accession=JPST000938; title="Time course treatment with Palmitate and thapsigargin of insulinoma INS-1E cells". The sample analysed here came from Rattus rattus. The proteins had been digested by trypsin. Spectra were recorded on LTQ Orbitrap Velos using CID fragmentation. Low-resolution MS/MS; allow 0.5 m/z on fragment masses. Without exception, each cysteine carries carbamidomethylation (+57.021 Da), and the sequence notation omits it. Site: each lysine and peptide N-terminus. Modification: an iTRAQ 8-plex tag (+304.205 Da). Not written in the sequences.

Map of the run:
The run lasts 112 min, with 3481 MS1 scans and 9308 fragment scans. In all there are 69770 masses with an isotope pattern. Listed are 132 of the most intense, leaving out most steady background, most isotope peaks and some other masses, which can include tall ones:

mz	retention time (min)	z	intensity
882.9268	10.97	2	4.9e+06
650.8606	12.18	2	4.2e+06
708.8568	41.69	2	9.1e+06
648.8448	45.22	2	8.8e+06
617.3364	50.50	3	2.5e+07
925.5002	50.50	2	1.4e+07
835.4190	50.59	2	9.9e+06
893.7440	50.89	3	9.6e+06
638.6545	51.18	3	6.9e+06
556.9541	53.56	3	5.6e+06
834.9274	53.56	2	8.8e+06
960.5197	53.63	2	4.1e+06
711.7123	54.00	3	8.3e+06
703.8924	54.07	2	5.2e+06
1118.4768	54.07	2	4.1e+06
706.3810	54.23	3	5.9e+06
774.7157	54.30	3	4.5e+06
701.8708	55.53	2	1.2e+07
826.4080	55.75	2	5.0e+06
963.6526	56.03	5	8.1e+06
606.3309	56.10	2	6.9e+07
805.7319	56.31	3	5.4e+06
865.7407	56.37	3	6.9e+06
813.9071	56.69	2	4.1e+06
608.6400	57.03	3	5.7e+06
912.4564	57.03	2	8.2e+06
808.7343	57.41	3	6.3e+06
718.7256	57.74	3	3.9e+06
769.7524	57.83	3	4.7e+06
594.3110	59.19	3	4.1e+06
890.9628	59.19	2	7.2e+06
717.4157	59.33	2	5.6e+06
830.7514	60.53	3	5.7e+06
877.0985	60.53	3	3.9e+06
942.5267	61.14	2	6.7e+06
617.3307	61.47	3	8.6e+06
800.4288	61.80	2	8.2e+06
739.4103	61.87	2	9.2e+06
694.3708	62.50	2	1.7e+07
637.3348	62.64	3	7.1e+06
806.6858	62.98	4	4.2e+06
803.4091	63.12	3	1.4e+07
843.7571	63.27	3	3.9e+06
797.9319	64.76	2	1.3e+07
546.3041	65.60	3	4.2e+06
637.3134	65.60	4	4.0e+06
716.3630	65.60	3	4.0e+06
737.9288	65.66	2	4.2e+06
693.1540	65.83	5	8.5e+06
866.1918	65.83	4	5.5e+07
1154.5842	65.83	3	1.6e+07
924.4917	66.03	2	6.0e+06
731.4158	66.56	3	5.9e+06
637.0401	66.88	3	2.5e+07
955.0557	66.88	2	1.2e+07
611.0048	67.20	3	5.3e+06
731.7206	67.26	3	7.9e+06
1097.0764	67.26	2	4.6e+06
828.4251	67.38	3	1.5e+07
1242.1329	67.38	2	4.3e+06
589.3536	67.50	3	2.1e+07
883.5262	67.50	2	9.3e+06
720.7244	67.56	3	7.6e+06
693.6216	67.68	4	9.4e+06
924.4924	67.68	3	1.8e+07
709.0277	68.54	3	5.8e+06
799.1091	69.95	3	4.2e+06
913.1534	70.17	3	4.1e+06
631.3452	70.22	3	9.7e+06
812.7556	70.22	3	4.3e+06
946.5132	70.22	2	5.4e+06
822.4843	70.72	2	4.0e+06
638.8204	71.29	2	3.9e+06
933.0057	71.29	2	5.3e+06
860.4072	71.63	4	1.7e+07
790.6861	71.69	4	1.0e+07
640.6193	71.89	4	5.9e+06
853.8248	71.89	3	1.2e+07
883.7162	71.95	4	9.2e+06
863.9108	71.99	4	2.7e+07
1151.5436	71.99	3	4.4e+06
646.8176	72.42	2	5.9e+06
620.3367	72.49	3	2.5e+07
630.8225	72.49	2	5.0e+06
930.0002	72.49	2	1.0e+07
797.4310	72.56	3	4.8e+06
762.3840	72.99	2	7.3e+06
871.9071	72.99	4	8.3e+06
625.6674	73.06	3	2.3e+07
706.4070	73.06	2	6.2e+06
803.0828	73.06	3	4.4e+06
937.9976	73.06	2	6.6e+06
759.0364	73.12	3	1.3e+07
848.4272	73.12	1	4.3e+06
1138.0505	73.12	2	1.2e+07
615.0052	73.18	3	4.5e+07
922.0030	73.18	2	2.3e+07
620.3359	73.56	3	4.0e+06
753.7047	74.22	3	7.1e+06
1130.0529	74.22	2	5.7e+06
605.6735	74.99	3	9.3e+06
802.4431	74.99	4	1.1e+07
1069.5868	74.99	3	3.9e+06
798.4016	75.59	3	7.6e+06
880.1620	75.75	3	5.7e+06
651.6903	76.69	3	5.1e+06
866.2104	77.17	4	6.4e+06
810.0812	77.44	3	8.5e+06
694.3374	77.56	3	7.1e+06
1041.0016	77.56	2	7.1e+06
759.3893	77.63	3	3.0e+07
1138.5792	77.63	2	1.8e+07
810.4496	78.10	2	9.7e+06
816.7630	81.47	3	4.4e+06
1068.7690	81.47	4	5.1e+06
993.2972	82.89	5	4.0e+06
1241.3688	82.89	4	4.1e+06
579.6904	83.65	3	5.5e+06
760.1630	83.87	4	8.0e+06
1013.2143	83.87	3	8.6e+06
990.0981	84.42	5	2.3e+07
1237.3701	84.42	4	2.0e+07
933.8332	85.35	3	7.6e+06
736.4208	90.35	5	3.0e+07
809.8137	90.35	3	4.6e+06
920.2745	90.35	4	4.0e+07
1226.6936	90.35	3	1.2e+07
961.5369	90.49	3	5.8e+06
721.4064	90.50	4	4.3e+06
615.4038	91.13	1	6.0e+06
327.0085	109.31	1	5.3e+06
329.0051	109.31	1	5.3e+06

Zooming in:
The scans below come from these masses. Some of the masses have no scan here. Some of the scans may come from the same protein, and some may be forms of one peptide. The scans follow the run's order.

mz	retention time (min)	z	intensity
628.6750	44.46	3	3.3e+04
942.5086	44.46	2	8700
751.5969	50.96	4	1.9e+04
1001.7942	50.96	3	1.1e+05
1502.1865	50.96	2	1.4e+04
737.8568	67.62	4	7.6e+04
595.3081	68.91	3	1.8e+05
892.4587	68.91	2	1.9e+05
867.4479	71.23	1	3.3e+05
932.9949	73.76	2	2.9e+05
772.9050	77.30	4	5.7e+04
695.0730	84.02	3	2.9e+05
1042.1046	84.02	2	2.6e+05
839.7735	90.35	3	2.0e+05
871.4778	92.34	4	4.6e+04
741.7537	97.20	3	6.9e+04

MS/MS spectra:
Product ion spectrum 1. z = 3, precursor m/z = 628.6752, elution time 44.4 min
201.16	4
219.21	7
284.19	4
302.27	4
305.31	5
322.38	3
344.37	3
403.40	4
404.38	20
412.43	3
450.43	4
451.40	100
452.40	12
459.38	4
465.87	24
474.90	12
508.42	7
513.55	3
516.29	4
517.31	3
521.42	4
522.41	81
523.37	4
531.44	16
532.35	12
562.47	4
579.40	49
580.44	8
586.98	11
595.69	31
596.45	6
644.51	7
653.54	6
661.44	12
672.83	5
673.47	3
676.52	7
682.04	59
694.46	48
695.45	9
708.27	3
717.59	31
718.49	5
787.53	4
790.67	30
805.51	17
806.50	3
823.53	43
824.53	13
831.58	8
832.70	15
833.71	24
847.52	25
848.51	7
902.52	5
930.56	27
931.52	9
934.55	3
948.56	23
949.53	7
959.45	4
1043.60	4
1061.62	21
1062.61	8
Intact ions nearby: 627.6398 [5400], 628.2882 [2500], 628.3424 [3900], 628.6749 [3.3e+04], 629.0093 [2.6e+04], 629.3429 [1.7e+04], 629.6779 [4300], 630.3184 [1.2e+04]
Fragment ions: 451.40 (y1 +K), 522.41 (y2 +A), 579.40 (y3 +G), 694.46 (y4 +D), 823.53 (y5 +E), 412.43 (y5^2), 404.38 (b1 +V), 661.44 (b3 +QE), 847.52 (b5 +GE), 948.56 (b6 +T), 474.90 (b6^2), 1061.62 (b7 +I), 531.44 (b7^2), 595.69 (b8^2 +E), 653.54 (b9^2 +D), 682.04 (b10^2 +G), 717.59 (b11^2 +A), 562.47 (y3-NH3), 676.52 (y4-H2O), 805.51 (y5-H2O), 930.56 (b6-H2O), 465.87 (b6-H2O^2), 1043.60 (b7-H2O), 586.98 (b8-H2O^2), 452.40 (y1+i), 523.37 (y2+i), 580.44 (y3+i), 695.45 (y4+i), 824.53 (y5+i), 848.51 (b5+i), 931.52 (b6-H2O+i), 949.53 (b6+i), 1062.61 (b7+i)
Leading candidate: VQEGETIEDGAK
Confidence: 99%

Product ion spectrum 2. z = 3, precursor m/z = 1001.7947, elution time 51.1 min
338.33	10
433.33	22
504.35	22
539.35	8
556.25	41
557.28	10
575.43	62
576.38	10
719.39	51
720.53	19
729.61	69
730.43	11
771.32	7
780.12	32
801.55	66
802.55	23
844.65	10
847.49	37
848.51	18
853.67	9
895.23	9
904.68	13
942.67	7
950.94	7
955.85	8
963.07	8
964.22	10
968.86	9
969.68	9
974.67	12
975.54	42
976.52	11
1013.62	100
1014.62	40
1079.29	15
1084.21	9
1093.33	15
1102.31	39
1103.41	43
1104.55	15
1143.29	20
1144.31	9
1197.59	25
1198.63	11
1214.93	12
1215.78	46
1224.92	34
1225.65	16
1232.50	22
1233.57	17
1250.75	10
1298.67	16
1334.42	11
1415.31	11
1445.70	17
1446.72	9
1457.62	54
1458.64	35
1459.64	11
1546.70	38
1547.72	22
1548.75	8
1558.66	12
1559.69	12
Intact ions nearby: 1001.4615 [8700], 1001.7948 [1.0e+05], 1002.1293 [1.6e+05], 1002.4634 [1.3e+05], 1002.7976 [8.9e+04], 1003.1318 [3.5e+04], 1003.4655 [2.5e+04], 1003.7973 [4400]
Fragment ions: 338.33 (y2 +YR), 556.25 (y3 +W[+31.9898]), 719.39 (y4 +Y), 847.49 (y5 +Q), 975.54 (y6 +Q), 1103.41 (y7 +Q), 1232.50 (y8 +E), 1457.62 (y10 +PQ), 729.61 (y10^2), 1558.66 (y11 +T), 780.12 (y11^2), 853.67 (y12^2 +M[+15.9949]), 1102.31 (y17^2), 1214.93 (y19^2 +PE), 1250.75 (y20^2 +A), 433.33 (b1 +Q), 504.35 (b2 +A), 575.43 (b3 +A), 801.55 (b5 +PE), 1013.62 (b7 +PD), 1197.59 (b9 +PS), 1298.67 (b10 +T), 1445.70 (b11 +M[+15.9949]), 1546.70 (b12 +T), 950.94 (b15^2 +PQE), 1079.29 (b17^2 +QQ), 1143.29 (b18^2 +Q), 1224.92 (b19^2 +Y), 1415.31 (b21^2 +W[+31.9898]Y), 539.35 (y3-NH3), 844.65 (y12-H2O^2), 557.28 (y3+i), 576.38 (b3+i), 720.53 (y4+i), 802.55 (b5+i), 848.51 (y5+i), 976.52 (y6+i), 1014.62 (b7+i), 1104.55 (y7+i), 1198.63 (b9+i), 1233.57 (y8+i), 1446.72 (b11+i), 1458.64 (y10+i), 1547.72 (b12+i), 1559.69 (y11+i)
Leading candidate: QAAPEPDPSTM[+15.9949]TPQEQQQYW[+31.9898]YR
Confidence: 85%

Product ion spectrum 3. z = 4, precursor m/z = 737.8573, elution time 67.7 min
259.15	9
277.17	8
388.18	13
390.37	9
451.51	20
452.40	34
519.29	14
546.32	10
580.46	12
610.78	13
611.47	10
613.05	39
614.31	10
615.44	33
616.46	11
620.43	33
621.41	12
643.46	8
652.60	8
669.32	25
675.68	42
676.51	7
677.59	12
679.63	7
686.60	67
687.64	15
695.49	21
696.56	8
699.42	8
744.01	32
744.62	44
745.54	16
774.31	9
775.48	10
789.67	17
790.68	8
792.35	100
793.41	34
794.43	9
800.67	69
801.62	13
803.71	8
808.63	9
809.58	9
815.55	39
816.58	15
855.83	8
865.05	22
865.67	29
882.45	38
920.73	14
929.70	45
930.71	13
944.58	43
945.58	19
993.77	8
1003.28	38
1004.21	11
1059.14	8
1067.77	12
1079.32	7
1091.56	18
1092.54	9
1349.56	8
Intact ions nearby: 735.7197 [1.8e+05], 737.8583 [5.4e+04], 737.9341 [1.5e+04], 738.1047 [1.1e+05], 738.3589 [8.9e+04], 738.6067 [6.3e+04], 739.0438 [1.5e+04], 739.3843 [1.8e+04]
Fragment ions: 390.37 (y3 +QSR), 519.29 (y4 +E), 620.43 (y5 +T), 792.35 (y7 +GD), 613.05 (y8^2 +K), 686.60 (y9^2 +F), 744.01 (y10^2 +D), 800.67 (y11^2 +L), 865.05 (y12^2 +E), 929.70 (y13^2 +E), 1003.28 (y14^2 +M[+15.9949]), 669.32 (y14^3), 1067.77 (y15^2 +E), 452.40 (b1 +F), 615.44 (b2 +Y), 815.55 (b4 +EA), 944.58 (b5 +E), 1091.56 (b6 +M[+15.9949]), 1349.56 (b8 +EE), 789.67 (b10^2 +LD), 1079.32 (b12^2 +FK), 775.48 (y7-NH3), 677.59 (y9-H2O^2), 920.73 (y13-H2O^2), 616.46 (b2+i), 621.41 (y5+i), 793.41 (y7+i), 816.58 (b4+i), 945.58 (b5+i), 1092.54 (b6+i)
Leading candidate: FYEAEM[+15.9949]EELDFKGDTEQSR
Confidence: 99%

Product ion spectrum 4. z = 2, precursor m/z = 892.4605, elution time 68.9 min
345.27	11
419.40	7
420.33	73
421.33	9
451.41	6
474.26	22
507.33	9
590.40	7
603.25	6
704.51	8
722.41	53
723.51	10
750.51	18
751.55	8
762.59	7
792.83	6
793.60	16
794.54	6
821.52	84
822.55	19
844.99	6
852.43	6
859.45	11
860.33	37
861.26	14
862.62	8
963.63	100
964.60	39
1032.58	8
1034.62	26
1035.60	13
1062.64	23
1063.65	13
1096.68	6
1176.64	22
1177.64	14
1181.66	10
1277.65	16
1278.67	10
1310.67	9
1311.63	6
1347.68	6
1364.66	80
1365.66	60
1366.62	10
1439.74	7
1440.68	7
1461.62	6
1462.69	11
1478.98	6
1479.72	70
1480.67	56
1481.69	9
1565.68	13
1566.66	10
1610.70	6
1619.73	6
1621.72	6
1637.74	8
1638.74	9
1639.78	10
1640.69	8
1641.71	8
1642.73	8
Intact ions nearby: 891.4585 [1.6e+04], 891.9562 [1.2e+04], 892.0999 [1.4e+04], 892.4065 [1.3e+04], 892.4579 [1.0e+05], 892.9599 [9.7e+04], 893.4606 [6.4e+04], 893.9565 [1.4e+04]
Fragment ions: 345.27 (y3 +AVR), 474.26 (y4 +E), 603.25 (y5 +E), 750.51 (y6 +F), 1062.64 (y10), 1176.64 (y11 +N), 1277.65 (y12 +T), 1364.66 (y13 +S), 420.33 (b1 +D), 507.33 (b2 +S), 722.41 (b4 +TN), 1034.62 (b8), 1181.66 (b9 +F), 1310.67 (b10 +E), 1439.74 (b11 +E), 1347.68 (y13-NH3), 590.40 (b3-H2O), 704.51 (b4-H2O), 793.60 (a5), 821.52 (y7 or b5), 963.63 (y9 or b7), 421.33 (b1+i), 723.51 (b4+i), 751.55 (y6+i), 1035.60 (b8+i), 1063.65 (y10+i), 1177.64 (y11+i), 1278.67 (y12+i), 1311.63 (b10+i), 1365.66 (y13+i), 1440.68 (b11+i)
Leading candidate: DSTNVAAAFEEAVR
Confidence: 99%

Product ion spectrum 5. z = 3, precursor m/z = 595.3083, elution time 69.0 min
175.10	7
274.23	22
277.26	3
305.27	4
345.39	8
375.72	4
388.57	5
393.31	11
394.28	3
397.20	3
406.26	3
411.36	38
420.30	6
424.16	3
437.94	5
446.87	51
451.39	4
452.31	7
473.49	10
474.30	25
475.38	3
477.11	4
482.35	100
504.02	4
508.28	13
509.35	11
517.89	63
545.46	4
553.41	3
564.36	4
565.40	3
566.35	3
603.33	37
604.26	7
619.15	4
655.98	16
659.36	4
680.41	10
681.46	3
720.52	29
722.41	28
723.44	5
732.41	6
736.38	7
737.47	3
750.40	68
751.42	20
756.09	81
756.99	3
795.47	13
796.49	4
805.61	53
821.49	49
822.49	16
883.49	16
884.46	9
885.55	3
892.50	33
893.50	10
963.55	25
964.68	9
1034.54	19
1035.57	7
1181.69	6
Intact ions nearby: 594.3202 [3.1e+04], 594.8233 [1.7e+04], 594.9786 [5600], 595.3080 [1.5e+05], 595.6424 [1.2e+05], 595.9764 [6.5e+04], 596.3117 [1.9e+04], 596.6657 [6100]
Same neutral mass as scan 4, in a different charge state and at about the same time. The peaks in common include scan 4's b1, b4, b8, b9, y3, y4, y5 and y6.
Fragment ions: 175.10 (y1 +R), 274.23 (y2 +V), 345.39 (y3 +A), 474.30 (y4 +E), 603.33 (y5 +E), 750.40 (y6 +F), 375.72 (y6^2), 411.36 (y7^2 +A), 446.87 (y8^2 +A), 420.30 (b1 +D), 722.41 (b4 +STN), 1034.54 (b8), 517.89 (b8^2), 1181.69 (b9 +F), 655.98 (b10^2 +E), 720.52 (b11^2 +E), 756.09 (b12^2 +A), 805.61 (b13^2 +V), 732.41 (y6-H2O), 473.49 (b7-H2O^2 or y9-H2O^2), 482.35 (y9^2 or b7^2), 821.49 (y7 or b5), 892.50 (y8 or b6), 963.55 (y9 or b7), 475.38 (y4+i), 604.26 (y5+i), 723.44 (b4+i), 751.42 (y6+i), 1035.57 (b8+i)
Leading candidate: DSTNVAAAFEEAVR
Confidence: 99%

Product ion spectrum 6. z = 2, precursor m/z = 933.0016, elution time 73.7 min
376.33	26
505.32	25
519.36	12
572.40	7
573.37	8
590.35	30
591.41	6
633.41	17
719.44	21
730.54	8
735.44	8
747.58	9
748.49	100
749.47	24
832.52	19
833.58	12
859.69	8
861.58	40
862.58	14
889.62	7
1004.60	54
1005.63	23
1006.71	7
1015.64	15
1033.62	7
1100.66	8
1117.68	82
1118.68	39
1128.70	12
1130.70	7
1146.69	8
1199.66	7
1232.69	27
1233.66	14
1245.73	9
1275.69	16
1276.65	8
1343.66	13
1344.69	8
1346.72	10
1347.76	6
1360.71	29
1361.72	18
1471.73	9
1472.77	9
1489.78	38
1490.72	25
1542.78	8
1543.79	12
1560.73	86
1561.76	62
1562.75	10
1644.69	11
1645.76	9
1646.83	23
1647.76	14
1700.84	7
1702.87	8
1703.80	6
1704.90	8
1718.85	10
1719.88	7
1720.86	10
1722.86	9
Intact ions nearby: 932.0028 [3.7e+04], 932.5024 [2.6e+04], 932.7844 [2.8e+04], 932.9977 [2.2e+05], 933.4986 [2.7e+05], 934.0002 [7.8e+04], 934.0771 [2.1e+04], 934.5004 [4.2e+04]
Fragment ions: 590.35 (y5), 719.44 (y6 +E), 832.52 (y7 +L), 1004.60 (y9 +AT), 1117.68 (y10 +I), 1232.69 (y11 +D), 1360.71 (y12 +Q), 1489.78 (y13 +E), 376.33 (b1 +A), 505.32 (b2 +E), 633.41 (b3 +Q), 748.49 (b4 +D), 861.58 (b5 +I), 1033.62 (b7 +AT), 1146.69 (b8 +L), 1275.69 (b9 +E), 572.40 (y5-H2O), 573.37 (y5-NH3), 1100.66 (y10-NH3), 1343.66 (y12-NH3), 1471.73 (y13-H2O), 730.54 (b4-H2O), 1015.64 (b7-H2O), 1128.70 (b8-H2O), 1472.77 (b11-H2O or y13-NH3), 591.41 (y5+i), 749.47 (b4+i), 833.58 (y7+i), 862.58 (b5+i), 1005.63 (y9+i), 1118.68 (y10+i), 1233.66 (y11+i), 1276.65 (b9+i), 1344.69 (y12-NH3+i), 1361.72 (y12+i)
Leading candidate: AEQDIATLEQSISR
Confidence: 99%

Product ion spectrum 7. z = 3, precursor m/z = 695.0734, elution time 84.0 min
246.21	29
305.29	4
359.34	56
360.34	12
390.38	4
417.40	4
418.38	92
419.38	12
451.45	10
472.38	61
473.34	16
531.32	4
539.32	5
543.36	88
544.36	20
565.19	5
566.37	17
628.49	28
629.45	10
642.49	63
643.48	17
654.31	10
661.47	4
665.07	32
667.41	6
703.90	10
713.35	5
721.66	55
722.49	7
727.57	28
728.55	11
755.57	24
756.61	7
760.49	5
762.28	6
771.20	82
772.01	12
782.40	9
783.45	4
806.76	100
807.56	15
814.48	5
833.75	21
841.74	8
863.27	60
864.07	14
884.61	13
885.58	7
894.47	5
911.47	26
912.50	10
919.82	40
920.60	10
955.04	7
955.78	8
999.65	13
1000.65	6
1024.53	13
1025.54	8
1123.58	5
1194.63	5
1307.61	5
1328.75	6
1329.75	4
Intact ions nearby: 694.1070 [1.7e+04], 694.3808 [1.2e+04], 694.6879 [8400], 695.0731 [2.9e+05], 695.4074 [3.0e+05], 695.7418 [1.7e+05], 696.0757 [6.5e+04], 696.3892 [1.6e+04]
Fragment ions: 246.21 (y2 +AR), 359.34 (y3 +I), 472.38 (y4 +I), 543.36 (y5 +A), 642.49 (y6 +V), 755.57 (y7 +L), 884.61 (y8 +E), 999.65 (y9 +D), 833.75 (y15^2), 418.38 (b1 +L), 628.49 (b3 +PI), 727.57 (b4 +V), 841.74 (b5 +N), 1328.75 (b9), 665.07 (b9^2), 721.66 (b10^2 +L), 771.20 (b11^2 +V), 806.76 (b12^2 +A), 863.27 (b13^2 +I), 919.82 (b14^2 +I), 955.04 (b15^2 +A), 390.38 (a1), 360.34 (y3+i), 419.38 (b1+i), 473.34 (y4+i), 544.36 (y5+i), 629.45 (b3+i), 643.48 (y6+i), 756.61 (y7+i), 885.58 (y8+i), 1000.65 (y9+i), 1329.75 (b9+i)
Leading candidate: LPIVNDQDELVAIIAR
Confidence: 99%

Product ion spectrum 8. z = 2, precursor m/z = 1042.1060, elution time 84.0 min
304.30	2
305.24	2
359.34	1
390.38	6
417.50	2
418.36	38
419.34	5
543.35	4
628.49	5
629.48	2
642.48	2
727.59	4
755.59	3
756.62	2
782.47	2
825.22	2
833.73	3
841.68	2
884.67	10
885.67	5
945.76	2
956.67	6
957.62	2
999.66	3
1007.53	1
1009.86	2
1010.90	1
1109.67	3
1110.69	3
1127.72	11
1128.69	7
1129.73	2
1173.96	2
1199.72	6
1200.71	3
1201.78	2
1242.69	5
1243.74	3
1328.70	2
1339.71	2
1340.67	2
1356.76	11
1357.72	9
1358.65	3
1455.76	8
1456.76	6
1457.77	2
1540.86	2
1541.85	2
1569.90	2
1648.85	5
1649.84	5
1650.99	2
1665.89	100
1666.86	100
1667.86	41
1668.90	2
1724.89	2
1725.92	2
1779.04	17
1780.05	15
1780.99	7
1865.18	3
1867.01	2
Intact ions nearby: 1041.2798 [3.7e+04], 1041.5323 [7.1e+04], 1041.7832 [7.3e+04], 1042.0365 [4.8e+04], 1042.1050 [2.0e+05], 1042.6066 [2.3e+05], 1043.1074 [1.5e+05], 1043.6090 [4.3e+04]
Same neutral mass as scan 7, at another charge and at about the same time. Recurring here: scan 7's b4, y3, y5, y6, y7, y8, y9 and y15^2.
Fragment ions: 359.34 (y3 +IAR), 543.35 (y5 +AI), 642.48 (y6 +V), 755.59 (y7 +L), 884.67 (y8 +E), 999.66 (y9 +D), 1127.72 (y10 +Q), 1242.69 (y11 +D), 1356.76 (y12 +N), 1455.76 (y13 +V), 1665.89 (y15 +PI), 833.73 (y15^2), 418.36 (b1 +L), 628.49 (b3 +PI), 727.59 (b4 +V), 956.67 (b6 +ND), 1199.72 (b8 +QD), 1540.86 (b11 +ELV), 1109.67 (y10-H2O), 1339.71 (y12-NH3), 390.38 (a1), 419.34 (b1+i), 629.48 (b3+i), 756.62 (y7+i), 885.67 (y8+i), 957.62 (b6+i), 1128.69 (y10+i), 1200.71 (b8+i), 1243.74 (y11+i), 1340.67 (y12-NH3+i), 1357.72 (y12+i), 1456.76 (y13+i), 1541.85 (b11+i), 1666.86 (y15+i)
Leading candidate: LPIVNDQDELVAIIAR
Confidence: 99%

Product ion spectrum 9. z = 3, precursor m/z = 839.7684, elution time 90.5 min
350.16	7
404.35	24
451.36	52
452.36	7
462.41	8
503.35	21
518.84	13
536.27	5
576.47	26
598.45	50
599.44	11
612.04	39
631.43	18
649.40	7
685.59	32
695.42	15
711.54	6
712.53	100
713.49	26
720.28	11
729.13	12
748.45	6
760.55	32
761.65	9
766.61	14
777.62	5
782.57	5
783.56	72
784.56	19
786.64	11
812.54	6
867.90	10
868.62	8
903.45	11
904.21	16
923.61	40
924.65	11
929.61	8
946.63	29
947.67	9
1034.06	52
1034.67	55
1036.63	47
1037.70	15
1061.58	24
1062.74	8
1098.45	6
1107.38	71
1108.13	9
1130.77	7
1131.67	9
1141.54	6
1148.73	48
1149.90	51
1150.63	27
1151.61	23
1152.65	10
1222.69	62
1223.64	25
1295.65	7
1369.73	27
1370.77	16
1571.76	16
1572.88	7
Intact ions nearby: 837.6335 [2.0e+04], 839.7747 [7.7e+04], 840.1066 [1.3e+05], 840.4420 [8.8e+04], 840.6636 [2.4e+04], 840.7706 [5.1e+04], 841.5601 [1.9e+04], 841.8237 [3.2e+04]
Fragment ions: 451.36 (y1 +K), 598.45 (y2 +F), 712.53 (y3 +N), 783.56 (y4 +A), 946.63 (y5 +Y), 1061.58 (y6 +D), 1148.73 (y7 +S), 1295.65 (y8 +F), 404.35 (b1 +V), 503.35 (b2 +V), 631.43 (b3 +Q), 760.55 (b4 +E), 923.61 (b5 +Y), 462.41 (b5^2), 1036.63 (b6 +I), 518.84 (b6^2), 576.47 (b7^2 +D), 1222.69 (b8 +A), 612.04 (b8^2), 1369.73 (b9 +F), 685.59 (b9^2), 729.13 (b10^2 +S), 1571.76 (b11 +D), 786.64 (b11^2), 867.90 (b12^2 +Y), 903.45 (b13^2 +A), 1034.06 (b15^2 +NF), 695.42 (y3-NH3), 929.61 (y5-NH3), 1130.77 (y7-H2O), 1131.67 (y7-NH3), 777.62 (b11-H2O^2), 452.36 (y1+i), 599.44 (y2+i), 713.49 (y3+i), 761.65 (b4+i), 784.56 (y4+i), 924.65 (b5+i), 947.67 (y5+i), 1037.70 (b6+i), 1062.74 (y6+i), 1223.64 (b8+i), 1370.77 (b9+i), 1572.88 (b11+i)
Leading candidate: VVQEYIDAFSDYANFK
Confidence: 90%

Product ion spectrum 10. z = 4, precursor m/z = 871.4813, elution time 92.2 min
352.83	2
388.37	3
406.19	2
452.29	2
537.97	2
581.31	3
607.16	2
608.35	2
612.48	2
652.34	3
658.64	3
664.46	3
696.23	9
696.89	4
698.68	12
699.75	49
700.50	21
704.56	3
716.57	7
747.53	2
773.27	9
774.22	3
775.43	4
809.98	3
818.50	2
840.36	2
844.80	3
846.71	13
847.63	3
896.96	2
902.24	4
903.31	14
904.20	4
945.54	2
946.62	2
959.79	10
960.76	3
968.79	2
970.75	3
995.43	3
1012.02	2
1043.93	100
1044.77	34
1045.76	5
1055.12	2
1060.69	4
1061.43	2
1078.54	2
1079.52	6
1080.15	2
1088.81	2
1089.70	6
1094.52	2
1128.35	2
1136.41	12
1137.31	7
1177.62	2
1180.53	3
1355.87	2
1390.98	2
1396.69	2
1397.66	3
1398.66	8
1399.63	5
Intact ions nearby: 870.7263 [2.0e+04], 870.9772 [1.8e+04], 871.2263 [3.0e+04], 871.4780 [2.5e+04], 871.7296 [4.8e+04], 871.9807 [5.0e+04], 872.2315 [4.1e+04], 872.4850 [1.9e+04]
Fragment ions: no assignments
Leading candidate: unknown

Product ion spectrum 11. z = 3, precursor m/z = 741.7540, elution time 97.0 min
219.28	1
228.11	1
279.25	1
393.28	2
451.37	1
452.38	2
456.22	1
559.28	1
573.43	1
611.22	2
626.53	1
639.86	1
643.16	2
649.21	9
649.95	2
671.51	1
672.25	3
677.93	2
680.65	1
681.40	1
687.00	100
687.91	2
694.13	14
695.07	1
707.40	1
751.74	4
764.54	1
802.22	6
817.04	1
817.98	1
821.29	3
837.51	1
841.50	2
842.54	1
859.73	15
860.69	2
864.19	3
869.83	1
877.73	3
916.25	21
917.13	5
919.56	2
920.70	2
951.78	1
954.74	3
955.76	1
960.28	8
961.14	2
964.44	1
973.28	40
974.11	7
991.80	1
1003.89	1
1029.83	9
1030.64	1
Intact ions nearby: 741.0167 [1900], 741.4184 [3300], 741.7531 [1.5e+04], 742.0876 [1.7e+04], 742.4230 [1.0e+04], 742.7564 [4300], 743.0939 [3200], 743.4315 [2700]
Fragment ions: 954.74 (b5), 694.13 (b6^2 +K), 751.74 (b7^2 +D), 802.22 (b8^2 +T), 859.73 (b9^2 +D), 916.25 (b10^2 +I), 973.28 (b11^2 +N), 1029.83 (b12^2 +I), 687.00 (b12^3), 877.73 (y12-H2O^2), 955.76 (b5+i)
Leading candidate: FFELIKDTDINIF
Confidence: 99%

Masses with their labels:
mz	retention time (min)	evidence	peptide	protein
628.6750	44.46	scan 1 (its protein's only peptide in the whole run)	VQEGETIEDGAK	Nudt1 (rests on one peptide)
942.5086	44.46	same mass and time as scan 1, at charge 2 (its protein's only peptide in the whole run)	VQEGETIEDGAK	Nudt1 (rests on one peptide)
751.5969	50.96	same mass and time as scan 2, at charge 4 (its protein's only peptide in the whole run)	QAAPEPDPSTM[+15.9949]TPQEQQQYW[+31.9898]YR	Ylpm1 (rests on one peptide)
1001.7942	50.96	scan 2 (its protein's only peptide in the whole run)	QAAPEPDPSTM[+15.9949]TPQEQQQYW[+31.9898]YR	Ylpm1 (rests on one peptide)
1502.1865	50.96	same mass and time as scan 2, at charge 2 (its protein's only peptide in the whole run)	QAAPEPDPSTM[+15.9949]TPQEQQQYW[+31.9898]YR	Ylpm1 (rests on one peptide)
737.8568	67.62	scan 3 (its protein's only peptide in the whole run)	FYEAEM[+15.9949]EELDFKGDTEQSR	Serpinb6a (rests on one peptide)
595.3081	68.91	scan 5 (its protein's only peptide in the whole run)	DSTNVAAAFEEAVR	Rab9a (rests on one peptide)
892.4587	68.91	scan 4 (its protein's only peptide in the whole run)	DSTNVAAAFEEAVR	Rab9a (rests on one peptide)
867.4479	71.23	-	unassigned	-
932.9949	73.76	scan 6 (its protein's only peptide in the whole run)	AEQDIATLEQSISR	Lrrfip2 (rests on one peptide)
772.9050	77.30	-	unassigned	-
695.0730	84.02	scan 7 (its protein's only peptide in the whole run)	LPIVNDQDELVAIIAR	Impdh1 (rests on one peptide)
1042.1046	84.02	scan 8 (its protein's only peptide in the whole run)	LPIVNDQDELVAIIAR	Impdh1 (rests on one peptide)
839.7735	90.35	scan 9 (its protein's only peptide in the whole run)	VVQEYIDAFSDYANFK	Ptpra (rests on one peptide)
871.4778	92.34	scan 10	unassigned	-
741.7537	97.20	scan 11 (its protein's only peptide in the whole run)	FFELIKDTDINIF	Cmtr1 (rests on one peptide)